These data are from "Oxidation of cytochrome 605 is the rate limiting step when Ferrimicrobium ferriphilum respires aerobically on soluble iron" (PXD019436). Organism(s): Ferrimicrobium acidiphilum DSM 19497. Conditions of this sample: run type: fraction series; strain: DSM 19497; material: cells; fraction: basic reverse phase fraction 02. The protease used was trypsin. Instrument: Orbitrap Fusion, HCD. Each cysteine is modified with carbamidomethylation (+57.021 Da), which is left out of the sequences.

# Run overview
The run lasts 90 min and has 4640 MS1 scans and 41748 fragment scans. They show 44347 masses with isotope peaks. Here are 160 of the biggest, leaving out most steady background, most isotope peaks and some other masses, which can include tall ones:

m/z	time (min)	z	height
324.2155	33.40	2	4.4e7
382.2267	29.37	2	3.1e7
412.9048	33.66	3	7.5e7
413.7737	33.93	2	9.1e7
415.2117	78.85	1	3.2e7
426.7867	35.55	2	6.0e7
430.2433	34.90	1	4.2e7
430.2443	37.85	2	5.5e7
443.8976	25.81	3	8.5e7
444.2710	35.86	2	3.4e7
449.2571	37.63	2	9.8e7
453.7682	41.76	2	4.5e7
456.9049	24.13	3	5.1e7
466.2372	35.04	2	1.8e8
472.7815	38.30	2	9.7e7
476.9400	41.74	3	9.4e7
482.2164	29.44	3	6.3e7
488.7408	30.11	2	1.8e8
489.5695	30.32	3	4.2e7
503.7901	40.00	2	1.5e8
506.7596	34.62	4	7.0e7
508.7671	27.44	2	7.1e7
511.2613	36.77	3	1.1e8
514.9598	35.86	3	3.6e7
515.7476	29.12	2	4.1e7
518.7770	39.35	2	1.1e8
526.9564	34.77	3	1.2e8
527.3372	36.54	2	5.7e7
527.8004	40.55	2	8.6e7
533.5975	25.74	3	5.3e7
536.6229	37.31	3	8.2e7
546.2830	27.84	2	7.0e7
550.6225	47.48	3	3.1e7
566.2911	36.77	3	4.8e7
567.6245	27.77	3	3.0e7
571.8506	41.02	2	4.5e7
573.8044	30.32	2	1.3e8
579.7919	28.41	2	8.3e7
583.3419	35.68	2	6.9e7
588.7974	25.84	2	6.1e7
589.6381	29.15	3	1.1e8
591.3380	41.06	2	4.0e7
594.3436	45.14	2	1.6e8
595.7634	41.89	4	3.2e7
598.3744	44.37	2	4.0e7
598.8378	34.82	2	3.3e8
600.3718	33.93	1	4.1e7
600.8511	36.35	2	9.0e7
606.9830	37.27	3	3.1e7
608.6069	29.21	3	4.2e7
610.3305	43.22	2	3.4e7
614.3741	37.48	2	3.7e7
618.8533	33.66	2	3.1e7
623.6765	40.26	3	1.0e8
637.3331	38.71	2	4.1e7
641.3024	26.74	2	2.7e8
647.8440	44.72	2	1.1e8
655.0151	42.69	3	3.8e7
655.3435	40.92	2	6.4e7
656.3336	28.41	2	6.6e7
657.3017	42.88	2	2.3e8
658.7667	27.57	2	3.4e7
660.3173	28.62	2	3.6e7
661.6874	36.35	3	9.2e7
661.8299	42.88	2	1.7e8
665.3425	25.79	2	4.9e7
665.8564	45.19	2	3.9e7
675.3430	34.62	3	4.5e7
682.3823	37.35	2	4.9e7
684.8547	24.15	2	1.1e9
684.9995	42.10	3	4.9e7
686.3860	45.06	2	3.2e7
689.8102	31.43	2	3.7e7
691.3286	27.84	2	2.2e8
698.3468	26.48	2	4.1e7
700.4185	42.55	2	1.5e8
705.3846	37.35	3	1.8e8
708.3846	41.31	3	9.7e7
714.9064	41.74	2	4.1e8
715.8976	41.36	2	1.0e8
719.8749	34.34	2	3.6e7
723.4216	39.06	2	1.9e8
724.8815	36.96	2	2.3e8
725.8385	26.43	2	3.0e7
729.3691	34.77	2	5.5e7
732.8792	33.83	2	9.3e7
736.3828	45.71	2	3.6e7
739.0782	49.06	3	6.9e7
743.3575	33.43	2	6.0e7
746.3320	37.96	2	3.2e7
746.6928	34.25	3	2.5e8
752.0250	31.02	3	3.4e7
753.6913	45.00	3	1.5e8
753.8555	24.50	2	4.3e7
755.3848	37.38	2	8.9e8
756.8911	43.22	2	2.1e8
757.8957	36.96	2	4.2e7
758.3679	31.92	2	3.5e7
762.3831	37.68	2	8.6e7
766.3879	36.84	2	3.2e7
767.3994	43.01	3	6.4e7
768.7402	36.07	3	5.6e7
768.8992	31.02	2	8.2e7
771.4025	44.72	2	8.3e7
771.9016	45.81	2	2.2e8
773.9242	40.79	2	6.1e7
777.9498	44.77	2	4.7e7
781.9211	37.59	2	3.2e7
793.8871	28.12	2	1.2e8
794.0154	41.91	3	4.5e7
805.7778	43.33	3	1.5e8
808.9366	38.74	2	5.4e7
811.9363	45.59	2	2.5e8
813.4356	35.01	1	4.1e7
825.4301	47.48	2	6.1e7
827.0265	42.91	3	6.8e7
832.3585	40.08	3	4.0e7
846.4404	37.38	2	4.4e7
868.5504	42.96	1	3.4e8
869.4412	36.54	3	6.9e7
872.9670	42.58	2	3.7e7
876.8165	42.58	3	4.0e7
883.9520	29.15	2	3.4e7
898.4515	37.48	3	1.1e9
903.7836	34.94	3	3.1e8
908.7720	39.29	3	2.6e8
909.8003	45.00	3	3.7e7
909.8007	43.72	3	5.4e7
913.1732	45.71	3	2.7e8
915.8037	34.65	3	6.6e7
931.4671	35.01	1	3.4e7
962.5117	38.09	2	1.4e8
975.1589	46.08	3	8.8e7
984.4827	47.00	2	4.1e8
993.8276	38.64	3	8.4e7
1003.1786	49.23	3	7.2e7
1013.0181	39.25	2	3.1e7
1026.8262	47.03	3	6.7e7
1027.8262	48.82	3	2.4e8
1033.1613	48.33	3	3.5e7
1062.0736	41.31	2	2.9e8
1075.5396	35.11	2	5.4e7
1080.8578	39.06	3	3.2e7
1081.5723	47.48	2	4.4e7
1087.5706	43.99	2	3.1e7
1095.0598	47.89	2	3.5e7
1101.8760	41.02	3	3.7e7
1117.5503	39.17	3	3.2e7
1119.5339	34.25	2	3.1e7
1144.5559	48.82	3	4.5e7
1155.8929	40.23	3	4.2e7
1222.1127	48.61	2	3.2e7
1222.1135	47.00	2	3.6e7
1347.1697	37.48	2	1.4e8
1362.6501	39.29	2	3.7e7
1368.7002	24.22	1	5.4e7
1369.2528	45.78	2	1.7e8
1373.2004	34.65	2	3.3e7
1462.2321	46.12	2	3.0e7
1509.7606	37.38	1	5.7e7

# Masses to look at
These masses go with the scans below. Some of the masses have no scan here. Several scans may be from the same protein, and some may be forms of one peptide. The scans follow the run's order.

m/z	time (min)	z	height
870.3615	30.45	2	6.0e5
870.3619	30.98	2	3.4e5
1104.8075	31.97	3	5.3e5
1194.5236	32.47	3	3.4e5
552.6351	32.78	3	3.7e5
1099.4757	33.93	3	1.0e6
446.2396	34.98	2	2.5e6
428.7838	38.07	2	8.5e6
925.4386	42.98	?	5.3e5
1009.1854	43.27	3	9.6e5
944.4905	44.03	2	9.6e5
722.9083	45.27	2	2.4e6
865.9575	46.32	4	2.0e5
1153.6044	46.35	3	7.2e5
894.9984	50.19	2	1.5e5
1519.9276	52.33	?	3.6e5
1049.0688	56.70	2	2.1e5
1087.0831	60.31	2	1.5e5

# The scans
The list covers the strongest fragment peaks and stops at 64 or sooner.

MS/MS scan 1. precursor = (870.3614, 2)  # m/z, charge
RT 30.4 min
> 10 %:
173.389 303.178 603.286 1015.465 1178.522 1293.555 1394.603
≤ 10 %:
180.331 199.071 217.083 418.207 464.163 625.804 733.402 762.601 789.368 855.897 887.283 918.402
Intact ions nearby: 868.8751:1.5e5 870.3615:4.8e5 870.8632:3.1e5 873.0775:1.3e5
Interpreted peaks: 303.178 y3 +GAR | 418.207 y4 +N[+0.9840] | 603.286 y6 +AN | 789.368 y7 +W | 918.402 y8 +E | 1015.465 y9 +P | 1178.522 y10 +Y | 1293.555 y11 +D | 1394.603 y12 +T | 217.083 b2 +ES | 199.071 b2-H2O
Candidate peptides:
- ESETDYPEWANN[+0.9840]GAR, near certain
Protein: Type I restriction enzyme endonuclease subunit (hsdR, A0A0D8FU28)

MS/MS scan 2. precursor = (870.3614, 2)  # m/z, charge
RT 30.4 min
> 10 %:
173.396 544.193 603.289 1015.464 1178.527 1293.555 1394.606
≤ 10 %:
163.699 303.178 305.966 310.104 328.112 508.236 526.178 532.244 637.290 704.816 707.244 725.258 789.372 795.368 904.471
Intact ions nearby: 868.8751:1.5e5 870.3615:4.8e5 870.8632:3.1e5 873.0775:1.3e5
The same precursor as scan 1 and at about the same time. Shared peaks include scan 1's y3, y6, y7, y9, y10, y11 and y12.
Interpreted peaks: 303.178 y3 +GAR | 532.244 y5 +NN[+0.9840] | 603.289 y6 +A | 789.372 y7 +W | 1015.464 y9 +PE | 508.236 y9(2+) | 1178.527 y10 +Y | 1293.555 y11 +D | 1394.606 y12 +T | 725.258 b6 | 328.112 b3-H2O | 544.193 b5-H2O
Candidate peptides:
- ESETDYPEWANN[+0.9840]GAR, very likely
- ESETDYPEWAN[+0.9840]NGAR, long shot
The peaks do not settle the modification site.
Protein: Type I restriction enzyme endonuclease subunit (hsdR, A0A0D8FU28)

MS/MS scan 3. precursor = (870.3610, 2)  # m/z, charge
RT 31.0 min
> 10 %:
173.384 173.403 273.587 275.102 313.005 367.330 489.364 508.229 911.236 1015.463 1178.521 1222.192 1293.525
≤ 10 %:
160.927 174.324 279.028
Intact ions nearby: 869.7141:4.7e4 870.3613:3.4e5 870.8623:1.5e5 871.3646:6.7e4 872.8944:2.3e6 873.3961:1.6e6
Interpreted peaks: 1015.463 y9 | 508.229 y9(2+) | 1178.521 y10 +Y | 1293.525 y11 +D
Candidate peptides:
- ESETDYPEWANN[+0.9840]GAR, toss-up
- ESETDYPEWAN[+0.9840]NGAR, long shot
The peaks do not settle the modification site.
Protein: Type I restriction enzyme endonuclease subunit (hsdR, A0A0D8FU28), if the peptide is right

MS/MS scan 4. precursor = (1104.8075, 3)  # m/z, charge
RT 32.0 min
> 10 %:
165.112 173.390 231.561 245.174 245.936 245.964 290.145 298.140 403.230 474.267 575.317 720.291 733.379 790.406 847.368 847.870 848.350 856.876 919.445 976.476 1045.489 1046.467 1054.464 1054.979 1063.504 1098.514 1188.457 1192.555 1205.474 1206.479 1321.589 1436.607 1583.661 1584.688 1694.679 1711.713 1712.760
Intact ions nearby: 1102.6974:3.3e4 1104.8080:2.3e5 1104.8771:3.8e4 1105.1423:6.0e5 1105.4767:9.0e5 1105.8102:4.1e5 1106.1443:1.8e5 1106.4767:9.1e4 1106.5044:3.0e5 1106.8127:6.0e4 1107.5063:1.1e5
Interpreted peaks: 290.145 y2 +DR | 403.230 y3 +I | 474.267 y4 +A | 575.317 y5 +T | 733.379 y7 +GT | 790.406 y8 +G | 919.445 y9 +E | 976.476 y10 +G | 1063.504 y11 +S | 1192.555 y12 +E | 1321.589 y13 +E | 1436.607 y14 +D | 1583.661 y15 +F | 1711.713 y16 +Q | 1054.464 y20(2+) | 720.291 b7 | 848.350 b8 +Q | 1205.474 b11 +NNE | 1045.489 y11-H2O | 1046.467 y11-NH3 | 847.368 y16-H2O(2+) | 847.870 y16-NH3(2+) | 1188.457 b11-NH3 | 298.140 internal EPA | 1206.479 b11 13C
Candidate peptides:
- AEADSM[+15.9949]VQNNEPAEVQFDEESGEGGTTAIDR, near certain
Protein: General stress protein 16O (yocK, A0A0D8FU18)

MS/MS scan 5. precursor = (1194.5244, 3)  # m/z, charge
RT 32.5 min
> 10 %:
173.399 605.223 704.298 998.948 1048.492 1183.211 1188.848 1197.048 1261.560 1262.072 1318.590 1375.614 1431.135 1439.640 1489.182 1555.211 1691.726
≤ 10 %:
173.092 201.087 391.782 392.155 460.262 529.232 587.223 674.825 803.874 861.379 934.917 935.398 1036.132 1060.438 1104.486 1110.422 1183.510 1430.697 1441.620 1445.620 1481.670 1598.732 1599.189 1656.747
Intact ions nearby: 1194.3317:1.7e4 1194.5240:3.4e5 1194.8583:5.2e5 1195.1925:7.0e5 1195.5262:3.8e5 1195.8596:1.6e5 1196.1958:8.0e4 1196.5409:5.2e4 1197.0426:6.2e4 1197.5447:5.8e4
Interpreted peaks: 460.262 y3 +RER | 674.825 y13(2+) | 803.874 y15(2+) +EE | 861.379 y16(2+) +D | 934.917 y17(2+) +F | 998.948 y18(2+) +Q | 1048.492 y19(2+) +V | 1197.048 y22(2+) +PAE | 1261.560 y23(2+) +E | 1318.590 y24(2+) +N | 1375.614 y25(2+) +N | 1439.640 y26(2+) +Q | 1489.182 y27(2+) +V | 201.087 b2 +AE | 605.223 b6 | 704.298 b7 +V | 1060.438 b10 +QNN | 1104.486 y20-NH3(2+) | 1431.135 y26-NH3(2+) | 173.092 a2 | 1188.848 prec-NH3(3+) | 1262.072 y23(2+) 13C
Candidate peptides:
- AEADSMVQNNEPAEVQFDEESGEGGTTAIDRER, very likely
Protein: General stress protein 16O (yocK, A0A0D8FU18)

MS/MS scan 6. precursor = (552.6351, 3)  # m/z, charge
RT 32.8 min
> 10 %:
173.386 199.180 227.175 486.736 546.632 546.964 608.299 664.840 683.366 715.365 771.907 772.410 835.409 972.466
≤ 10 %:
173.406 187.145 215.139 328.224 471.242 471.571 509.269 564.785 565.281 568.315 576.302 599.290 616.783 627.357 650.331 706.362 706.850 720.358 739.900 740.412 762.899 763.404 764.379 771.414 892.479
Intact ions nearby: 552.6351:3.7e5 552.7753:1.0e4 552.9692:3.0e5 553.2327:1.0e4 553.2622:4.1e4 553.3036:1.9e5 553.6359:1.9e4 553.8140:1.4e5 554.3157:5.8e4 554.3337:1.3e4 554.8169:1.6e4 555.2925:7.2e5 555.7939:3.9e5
Interpreted peaks: 650.331 y6 | 764.379 y7 +N | 835.409 y8 +A | 972.466 y9 +H | 486.736 y9(2+) | 564.785 y11(2+) +GV | 608.299 y12(2+) +S | 664.840 y13(2+) +L | 715.365 y14(2+) +T | 771.907 y15(2+) +L | 227.175 b2 +LL | 328.224 b3 +T | 771.414 y8-CH4SO | 576.302 y12-CH4SO(2+) | 599.290 y12-H2O(2+) | 683.366 y14-CH4SO(2+) | 706.362 y14-H2O(2+) | 706.850 y14-NH3(2+) | 762.899 y15-H2O(2+) | 199.180 a2 | 546.632 prec-H2O(3+) | 546.964 prec-NH3(3+) | 187.145 internal LT-CO | 215.139 internal LT | 565.281 y11(2+) 13C | 763.404 y15-H2O(2+) 13C | 772.410 y15(2+) 13C
Candidate peptides:
- LLTLSGVHANAM[+15.9949]GISR, near certain
Protein: Hydroxyacylglutathione hydrolase (gloB1, A0A0D8FVL8)

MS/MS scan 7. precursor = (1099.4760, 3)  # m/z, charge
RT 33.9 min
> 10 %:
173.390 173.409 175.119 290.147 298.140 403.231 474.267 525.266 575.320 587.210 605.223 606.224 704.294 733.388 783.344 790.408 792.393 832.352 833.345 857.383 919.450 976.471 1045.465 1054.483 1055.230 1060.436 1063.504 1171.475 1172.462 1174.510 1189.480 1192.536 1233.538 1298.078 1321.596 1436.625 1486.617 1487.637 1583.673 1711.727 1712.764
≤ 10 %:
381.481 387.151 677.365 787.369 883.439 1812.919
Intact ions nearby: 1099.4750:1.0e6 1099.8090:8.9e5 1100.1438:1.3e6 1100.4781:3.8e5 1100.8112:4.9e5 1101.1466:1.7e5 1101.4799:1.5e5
Compared with scan 4, this peptide measures about 15.99 Da lighter. The peaks in common include scan 4's y10, y11, y12, y13, y14, y15, y16 and y20(2+). Shifted by that mass: scan 4's b7 to 704.294, b8 to 832.352, b11 to 1189.480.
Interpreted peaks: 175.119 y1 +R | 290.147 y2 +D | 403.231 y3 +I | 474.267 y4 +A | 575.320 y5 +T | 733.388 y7 +GT | 790.408 y8 +G | 919.450 y9 +E | 976.471 y10 +G | 1063.504 y11 +S | 1192.536 y12 +E | 1321.596 y13 +E | 1436.625 y14 +D | 1583.673 y15 +F | 1711.727 y16 +Q | 1054.483 y20(2+) | 387.151 b4 | 605.223 b6 +SM | 704.294 b7 +V | 832.352 b8 +Q | 1060.436 b10 +NN | 1189.480 b11 +E | 1486.617 b14 +PAE | 783.344 y15-H2O(2+) | 1045.465 y20-H2O(2+) | 587.210 b6-H2O | 1171.475 b11-H2O | 1172.462 b11-NH3 | 298.140 internal EPA | 525.266 internal PAEVQ
Candidate peptides:
- AEADSMVQNNEPAEVQFDEESGEGGTTAIDR, near certain
Protein: General stress protein 16O (yocK, A0A0D8FU18)

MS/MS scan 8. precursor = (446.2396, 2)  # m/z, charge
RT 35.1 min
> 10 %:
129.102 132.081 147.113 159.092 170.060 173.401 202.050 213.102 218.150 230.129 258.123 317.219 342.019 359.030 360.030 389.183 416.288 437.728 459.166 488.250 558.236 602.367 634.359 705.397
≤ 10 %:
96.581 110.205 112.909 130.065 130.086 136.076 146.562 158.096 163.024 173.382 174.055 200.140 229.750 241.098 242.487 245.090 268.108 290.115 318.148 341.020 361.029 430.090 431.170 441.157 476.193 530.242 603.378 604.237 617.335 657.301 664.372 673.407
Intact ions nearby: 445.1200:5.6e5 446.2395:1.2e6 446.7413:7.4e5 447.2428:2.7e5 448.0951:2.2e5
Interpreted peaks: 147.113 y1 +K | 218.150 y2 +A | 317.219 y3 +V | 416.288 y4 +V | 634.359 y5 +W[+31.9898] | 705.397 y6 +A | 258.123 b2 +WA | 476.193 b3 +W[+31.9898] | 129.102 y1-H2O | 130.086 y1-NH3 | 200.140 y2-H2O | 617.335 y5-NH3 | 230.129 a2 | 437.728 prec-NH3(2+) | 290.115 internal AW[+31.9898] | 318.148 internal W[+31.9898]V | 389.183 internal AW[+31.9898]V | 488.250 internal AW[+31.9898]VV | 159.092 imm W
Candidate peptides:
- WAW[+31.9898]VVAK, very likely
Protein: Ubiquinone biosynthesis O-methyltransferase (ubiG2, A0A0D8FUY8)

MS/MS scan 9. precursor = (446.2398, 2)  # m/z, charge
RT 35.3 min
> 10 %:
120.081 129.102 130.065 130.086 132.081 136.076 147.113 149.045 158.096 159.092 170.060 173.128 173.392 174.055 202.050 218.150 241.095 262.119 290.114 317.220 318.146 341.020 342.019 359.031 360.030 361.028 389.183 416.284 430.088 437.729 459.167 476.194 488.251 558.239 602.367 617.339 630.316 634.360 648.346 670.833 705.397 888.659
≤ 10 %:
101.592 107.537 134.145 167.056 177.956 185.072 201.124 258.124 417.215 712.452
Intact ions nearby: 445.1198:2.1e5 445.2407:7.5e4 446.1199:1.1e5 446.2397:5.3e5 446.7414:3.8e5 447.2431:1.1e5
Same precursor as scan 8 and at about the same time. Shared peaks include that scan's b2, b3, y1, y2, y3, y4, y5 and y6.
Interpreted peaks: 147.113 y1 +K | 218.150 y2 +A | 317.220 y3 +V | 416.284 y4 +V | 634.360 y5 +W[+31.9898] | 705.397 y6 +A | 258.124 b2 +WA | 476.194 b3 +W[+31.9898] | 129.102 y1-H2O | 130.086 y1-NH3 | 201.124 y2-NH3 | 617.339 y5-NH3 | 437.729 prec-NH3(2+) | 389.183 internal AW[+31.9898]V | 417.215 internal W[+31.9898]VV | 488.251 internal AW[+31.9898]VV | 159.092 imm W
Candidate peptides:
- WAW[+31.9898]VVAK, very likely
Protein: Ubiquinone biosynthesis O-methyltransferase (ubiG2, A0A0D8FUY8)

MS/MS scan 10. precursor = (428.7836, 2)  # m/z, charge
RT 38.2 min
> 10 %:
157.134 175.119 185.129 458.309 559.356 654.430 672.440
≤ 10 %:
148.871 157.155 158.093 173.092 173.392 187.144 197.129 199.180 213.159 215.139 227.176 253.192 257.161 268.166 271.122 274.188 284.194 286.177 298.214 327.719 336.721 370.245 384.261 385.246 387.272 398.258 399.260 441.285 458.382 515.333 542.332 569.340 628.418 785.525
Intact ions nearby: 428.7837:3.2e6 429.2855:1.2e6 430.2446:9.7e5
Interpreted peaks: 175.119 y1 +R | 274.188 y2 +V | 387.272 y3 +L | 458.309 y4 +A | 559.356 y5 +T | 672.440 y6 +L | 336.721 y6(2+) | 785.525 y7 +L | 185.129 b2 +AL | 298.214 b3 +L | 399.260 b4 +T | 158.093 y1-NH3 | 257.161 y2-NH3 | 370.245 y3-NH3 | 441.285 y4-NH3 | 542.332 y5-NH3 | 654.430 y6-H2O | 327.719 y6-H2O(2+) | 384.261 y7-H2O(2+) | 157.134 a2 | 173.092 internal TA | 187.144 internal LT-CO | 197.129 internal LT-H2O | 199.180 internal LL-CO | 213.159 internal LV | 215.139 internal LT | 227.176 internal LL | 268.166 internal LTA-H2O | 286.177 internal LTA | 385.246 internal TALV
Candidate peptides:
- ALLTALVR, near certain
Protein: Protein-glutamine gamma-glutamyltransferase-like C-terminal domain-containing protein (FEAC_03260, A0A0D8FY98)

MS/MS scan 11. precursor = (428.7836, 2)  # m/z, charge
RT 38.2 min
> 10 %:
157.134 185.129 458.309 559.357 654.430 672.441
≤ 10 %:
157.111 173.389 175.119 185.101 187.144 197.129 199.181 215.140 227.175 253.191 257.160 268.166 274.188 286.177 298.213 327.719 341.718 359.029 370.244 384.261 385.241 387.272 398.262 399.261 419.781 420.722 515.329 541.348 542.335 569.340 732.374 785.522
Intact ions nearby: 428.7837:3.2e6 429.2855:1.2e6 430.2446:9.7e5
The same precursor as scan 10 and at about the same time. Shared peaks include that scan's b4, y1, y2, y3, y4, y5, y6 and y7.
Interpreted peaks: 175.119 y1 +R | 274.188 y2 +V | 387.272 y3 +L | 458.309 y4 +A | 559.357 y5 +T | 672.441 y6 +L | 785.522 y7 +L | 185.129 b2 +AL | 298.213 b3 +L | 399.261 b4 +T | 257.160 y2-NH3 | 370.244 y3-NH3 | 541.348 y5-H2O | 542.335 y5-NH3 | 654.430 y6-H2O | 327.719 y6-H2O(2+) | 384.261 y7-H2O(2+) | 157.134 a2 | 419.781 prec-H2O(2+) | 187.144 internal LT-CO | 197.129 internal LT-H2O | 199.181 internal LL-CO | 215.140 internal LT | 227.175 internal LL | 268.166 internal LTA-H2O | 286.177 internal LTA
Candidate peptides:
- ALLTALVR, near certain
Protein: Protein-glutamine gamma-glutamyltransferase-like C-terminal domain-containing protein (FEAC_03260, A0A0D8FY98)

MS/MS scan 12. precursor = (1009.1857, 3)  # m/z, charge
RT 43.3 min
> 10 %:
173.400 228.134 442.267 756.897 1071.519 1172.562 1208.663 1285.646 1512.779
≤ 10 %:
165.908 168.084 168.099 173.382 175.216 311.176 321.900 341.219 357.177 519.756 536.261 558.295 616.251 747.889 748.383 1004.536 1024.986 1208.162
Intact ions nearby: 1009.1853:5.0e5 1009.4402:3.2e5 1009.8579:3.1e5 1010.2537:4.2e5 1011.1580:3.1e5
Interpreted peaks: none
Candidate peptides: no confident match

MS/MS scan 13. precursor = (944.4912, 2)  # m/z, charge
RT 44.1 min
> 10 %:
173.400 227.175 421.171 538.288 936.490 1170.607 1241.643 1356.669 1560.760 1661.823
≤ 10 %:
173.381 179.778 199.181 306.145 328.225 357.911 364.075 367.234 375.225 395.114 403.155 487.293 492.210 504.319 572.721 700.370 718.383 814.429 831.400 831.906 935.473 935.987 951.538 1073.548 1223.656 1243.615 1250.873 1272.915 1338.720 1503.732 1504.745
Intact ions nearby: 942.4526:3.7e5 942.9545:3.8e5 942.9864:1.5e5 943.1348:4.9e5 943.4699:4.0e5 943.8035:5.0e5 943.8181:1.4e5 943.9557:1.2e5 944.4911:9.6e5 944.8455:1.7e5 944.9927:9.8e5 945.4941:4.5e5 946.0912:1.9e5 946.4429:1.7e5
Interpreted peaks: 375.225 y3 +IDK | 538.288 y4 +Y | 814.429 y6 +YL | 1073.548 y9 +SAT | 1170.607 y10 +P | 1241.643 y11 +A | 1356.669 y12 +D | 1503.732 y13 +F | 1560.760 y14 +G | 1661.823 y15 +T | 831.400 y15(2+) | 227.175 b2 +LL | 328.225 b3 +T | 718.383 b7 | 367.234 b4-H2O | 700.370 b7-H2O | 199.181 a2 | 935.473 prec-H2O(2+) | 935.987 prec-NH3(2+) | 306.145 internal TGF | 421.171 internal TGFD | 831.906 y15(2+) 13C | 936.490 prec-NH3(2+) 13C | 1504.745 y13 13C
Candidate peptides:
- LLTGFDAPSATYLYIDK, near certain
Protein: Type I restriction enzyme endonuclease subunit (hsdR, A0A0D8FU28)

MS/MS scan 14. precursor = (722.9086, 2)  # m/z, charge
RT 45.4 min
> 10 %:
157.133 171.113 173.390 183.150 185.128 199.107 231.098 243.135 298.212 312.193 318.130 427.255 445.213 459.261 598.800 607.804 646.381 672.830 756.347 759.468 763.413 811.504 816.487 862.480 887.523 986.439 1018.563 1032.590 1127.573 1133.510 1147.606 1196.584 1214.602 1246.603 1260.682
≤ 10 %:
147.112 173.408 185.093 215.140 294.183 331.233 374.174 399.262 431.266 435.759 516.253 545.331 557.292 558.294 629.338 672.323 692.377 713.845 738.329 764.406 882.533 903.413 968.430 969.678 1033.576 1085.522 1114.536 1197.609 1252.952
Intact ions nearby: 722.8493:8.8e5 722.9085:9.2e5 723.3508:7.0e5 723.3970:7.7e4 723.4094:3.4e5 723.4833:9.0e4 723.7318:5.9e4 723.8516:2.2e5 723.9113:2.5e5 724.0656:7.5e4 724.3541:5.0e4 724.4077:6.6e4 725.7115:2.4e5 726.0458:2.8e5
Interpreted peaks: 147.112 y1 +K | 331.233 y3 +LA | 545.331 y5 +DV | 646.381 y6 +T | 759.468 y7 +I | 816.487 y8 +G | 887.523 y9 +A | 1018.563 y10 +M | 1147.606 y11 +E | 1260.682 y12 +L | 185.128 b2 +AI | 298.212 b3 +L | 427.255 b4 +E | 558.294 b5 +M | 629.338 b6 +A | 157.133 a2 | 399.262 a4 | 171.113 internal GI | 215.140 internal IT | 374.174 internal LEM | 445.213 internal LEMA
Candidate peptides:
- AILEMAGITDVLAK, near certain
Protein: Small ribosomal subunit protein uS5 (rpsE, A0A0D8FXP4)
Further peaks fit a co-eluting peptide: ELGIGLVAYSPLGR (2+), giving 243.135 b2 | 692.377 y6 | 763.413 y7 | 862.480 y8 | 1032.590 y10

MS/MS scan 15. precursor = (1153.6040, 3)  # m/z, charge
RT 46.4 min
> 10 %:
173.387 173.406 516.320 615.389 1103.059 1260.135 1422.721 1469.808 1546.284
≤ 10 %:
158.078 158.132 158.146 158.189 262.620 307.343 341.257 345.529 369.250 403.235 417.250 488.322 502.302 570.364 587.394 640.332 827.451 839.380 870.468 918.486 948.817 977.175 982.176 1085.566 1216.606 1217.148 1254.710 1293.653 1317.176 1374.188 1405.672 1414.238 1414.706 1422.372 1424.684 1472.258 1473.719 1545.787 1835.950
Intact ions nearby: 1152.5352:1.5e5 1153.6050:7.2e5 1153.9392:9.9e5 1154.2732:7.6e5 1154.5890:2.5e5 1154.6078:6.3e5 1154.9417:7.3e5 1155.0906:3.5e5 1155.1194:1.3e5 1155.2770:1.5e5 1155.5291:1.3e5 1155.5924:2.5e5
Interpreted peaks: 870.468 y8 | 1085.566 y11 +GSA | 1293.653 y13 +AH | 1103.059 y22(2+) | 1216.606 y24(2+) +QV | 1260.135 y25(2+) +S | 1374.188 y27(2+) +DI | 1422.721 y28(2+) +P | 1472.258 y29(2+) +V | 1545.787 y30(2+) +F | 369.250 b4 | 516.320 b5 +F | 615.389 b6 +V | 1254.710 b12 | 341.257 a4 | 488.322 a5 | 587.394 a6 | 417.250 internal GVIF | 640.332 internal PDISQV | 1546.284 y30(2+) 13C
Candidate peptides:
- VGVIFVPDISQVPEGSPIMLSAHGSAPEVVEAAR, very likely
Protein: 4-hydroxy-3-methylbut-2-enyl diphosphate reductase (ispH, A0A0D8FRX4)

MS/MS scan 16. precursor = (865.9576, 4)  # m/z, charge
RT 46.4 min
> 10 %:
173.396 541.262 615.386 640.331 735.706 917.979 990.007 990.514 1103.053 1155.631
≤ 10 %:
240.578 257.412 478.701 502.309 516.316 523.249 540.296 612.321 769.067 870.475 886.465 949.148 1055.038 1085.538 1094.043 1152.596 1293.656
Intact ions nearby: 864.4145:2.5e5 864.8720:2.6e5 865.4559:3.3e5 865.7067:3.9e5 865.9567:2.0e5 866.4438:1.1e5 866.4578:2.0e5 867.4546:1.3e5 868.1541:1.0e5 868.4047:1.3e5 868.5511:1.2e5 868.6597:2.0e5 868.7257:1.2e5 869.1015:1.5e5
Interpreted peaks: 870.475 y8 | 1293.656 y13 | 917.979 y18(2+) | 612.321 y18(3+) | 990.007 y20(2+) +GS | 1103.053 y22(2+) +PE | 735.706 y22(3+) | 1152.596 y23(2+) +V | 516.316 b5 | 615.386 b6 +V | 1155.631 b11 | 1094.043 y22-H2O(2+) | 541.262 internal PDISQ | 640.331 internal PDISQV | 990.514 y20(2+) 13C
Candidate peptides:
- VGVIFVPDISQVPEGSPIMLSAHGSAPEVVEAAR at M+2, very likely
Protein: 4-hydroxy-3-methylbut-2-enyl diphosphate reductase (ispH, A0A0D8FRX4)

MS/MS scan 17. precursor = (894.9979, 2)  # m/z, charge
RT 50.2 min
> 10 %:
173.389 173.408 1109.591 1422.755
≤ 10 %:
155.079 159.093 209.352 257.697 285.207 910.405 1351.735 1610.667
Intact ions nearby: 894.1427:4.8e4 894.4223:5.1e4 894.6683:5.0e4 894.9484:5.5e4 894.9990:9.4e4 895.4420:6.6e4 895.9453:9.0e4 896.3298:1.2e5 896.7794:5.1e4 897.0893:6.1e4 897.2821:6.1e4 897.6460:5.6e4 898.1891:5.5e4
Interpreted peaks: 1109.591 y9 | 1351.735 y11 +LE | 1422.755 y12 +A | 155.079 b2 +GP
Candidate peptides:
- GPIVALEYYPLLIDGR, very likely
Protein: SGNH hydrolase-type esterase domain-containing protein (FEAC_16960, A0A0D8FU00)

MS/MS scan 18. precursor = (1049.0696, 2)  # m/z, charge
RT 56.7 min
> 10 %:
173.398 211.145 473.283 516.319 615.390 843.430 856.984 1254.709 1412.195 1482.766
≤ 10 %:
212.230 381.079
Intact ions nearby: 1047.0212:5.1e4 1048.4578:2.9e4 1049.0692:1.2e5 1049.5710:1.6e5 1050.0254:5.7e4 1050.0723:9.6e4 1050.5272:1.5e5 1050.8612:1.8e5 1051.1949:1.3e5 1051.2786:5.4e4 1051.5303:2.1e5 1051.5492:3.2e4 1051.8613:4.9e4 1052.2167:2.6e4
Relative to scan 15, the neutral mass is about 1361.67 Da lighter. Recurring here: that scan's b5, b6 and b12.
Interpreted peaks: 473.283 y4 | 843.430 y8 | 1482.766 y14 | 516.319 b5 | 615.390 b6 +V | 1254.709 b12 | 211.145 internal PI
Candidate peptides:
- VGVIFVPDISQVPEGSPIML, toss-up
Protein: 4-hydroxy-3-methylbut-2-enyl diphosphate reductase (ispH, A0A0D8FRX4), if the peptide is right

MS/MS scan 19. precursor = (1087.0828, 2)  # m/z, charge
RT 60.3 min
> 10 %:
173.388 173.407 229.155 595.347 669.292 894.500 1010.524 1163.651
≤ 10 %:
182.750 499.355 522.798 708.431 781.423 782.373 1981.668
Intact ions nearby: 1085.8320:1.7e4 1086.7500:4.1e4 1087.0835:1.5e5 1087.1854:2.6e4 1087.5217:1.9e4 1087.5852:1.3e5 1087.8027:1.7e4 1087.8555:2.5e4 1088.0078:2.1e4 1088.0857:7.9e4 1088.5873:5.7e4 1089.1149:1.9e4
Interpreted peaks: 229.155 y2 +PL | 1010.524 y9 | 595.347 b6 | 708.431 b7 +L | 894.500 b8 +W | 1163.651 b11 +PAT | 669.292 internal PPPDFD
Candidate peptides:
- LPEVGVLWPATPPPDFDLPL, very likely
Protein: Hydroxyacylglutathione hydrolase (gloB1, A0A0D8FVL8)

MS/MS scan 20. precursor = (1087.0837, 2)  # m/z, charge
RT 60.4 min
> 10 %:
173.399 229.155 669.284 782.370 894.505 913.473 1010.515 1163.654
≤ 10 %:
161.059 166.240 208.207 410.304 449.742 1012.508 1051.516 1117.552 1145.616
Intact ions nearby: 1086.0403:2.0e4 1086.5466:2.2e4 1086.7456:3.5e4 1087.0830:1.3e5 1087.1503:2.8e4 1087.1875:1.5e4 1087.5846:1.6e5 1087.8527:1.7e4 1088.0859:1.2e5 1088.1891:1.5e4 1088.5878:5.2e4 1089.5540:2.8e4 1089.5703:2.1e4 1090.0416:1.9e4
Same precursor as scan 19 and at about the same time. The peaks in common include that scan's b8, b11, y2 and y9.
Interpreted peaks: 229.155 y2 +PL | 913.473 y8 | 1010.515 y9 +P | 894.505 b8 | 1163.654 b11 +PAT | 1145.616 b11-H2O
Candidate peptides:
- LPEVGVLWPATPPPDFDLPL, toss-up
Protein: Hydroxyacylglutathione hydrolase (gloB1, A0A0D8FVL8), if the peptide is right

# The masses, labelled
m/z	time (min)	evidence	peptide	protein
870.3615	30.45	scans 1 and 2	ESETDYPEWANN[+0.9840]GAR	hsdR
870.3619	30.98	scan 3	ESETDYPEWANN[+0.9840]GAR (only a guess)	hsdR, if the peptide is right
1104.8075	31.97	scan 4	AEADSM[+15.9949]VQNNEPAEVQFDEESGEGGTTAIDR	yocK
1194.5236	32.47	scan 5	AEADSMVQNNEPAEVQFDEESGEGGTTAIDRER	yocK
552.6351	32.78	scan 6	LLTLSGVHANAM[+15.9949]GISR	gloB1
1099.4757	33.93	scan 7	AEADSMVQNNEPAEVQFDEESGEGGTTAIDR	yocK
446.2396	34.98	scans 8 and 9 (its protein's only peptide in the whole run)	WAW[+31.9898]VVAK	ubiG2 (rests on one peptide)
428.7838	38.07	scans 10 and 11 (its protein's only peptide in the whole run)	ALLTALVR	Protein-glutamine gamma-glutamyltransferase-like C-terminal domain-containing protein (A0A0D8FY98) (rests on one peptide)
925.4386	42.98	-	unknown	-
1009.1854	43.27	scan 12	unknown	-
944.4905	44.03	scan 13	LLTGFDAPSATYLYIDK	hsdR
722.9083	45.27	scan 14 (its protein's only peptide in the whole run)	AILEMAGITDVLAK	rpsE (rests on one peptide)
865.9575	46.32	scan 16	VGVIFVPDISQVPEGSPIMLSAHGSAPEVVEAAR at M+2	ispH
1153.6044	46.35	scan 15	VGVIFVPDISQVPEGSPIMLSAHGSAPEVVEAAR	ispH
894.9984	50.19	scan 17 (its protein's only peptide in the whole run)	GPIVALEYYPLLIDGR	SGNH hydrolase-type esterase domain-containing protein (A0A0D8FU00) (rests on one peptide)
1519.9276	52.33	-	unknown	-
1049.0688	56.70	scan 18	VGVIFVPDISQVPEGSPIML (uncertain)	ispH, if the peptide is right
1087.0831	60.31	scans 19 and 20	LPEVGVLWPATPPPDFDLPL	gloB1

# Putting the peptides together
- Scans 1, 2 and 13: 2 peptides of Type I restriction enzyme endonuclease subunit (hsdR, A0A0D8FU28). These scans cover residues 636-652 and 946-960 of its 1028 residues. Scan 3 may belong here too.
- Scans 4, 5 and 7: 2 peptides of General stress protein 16O (yocK, A0A0D8FU18). These scans cover residues 58-90 of its 153 residues.
- Scans 6 and 19: 2 peptides of Hydroxyacylglutathione hydrolase (gloB1, A0A0D8FVL8). These scans cover residues 182-201 and 279-294 of its 311 residues. Scan 20 may belong here too.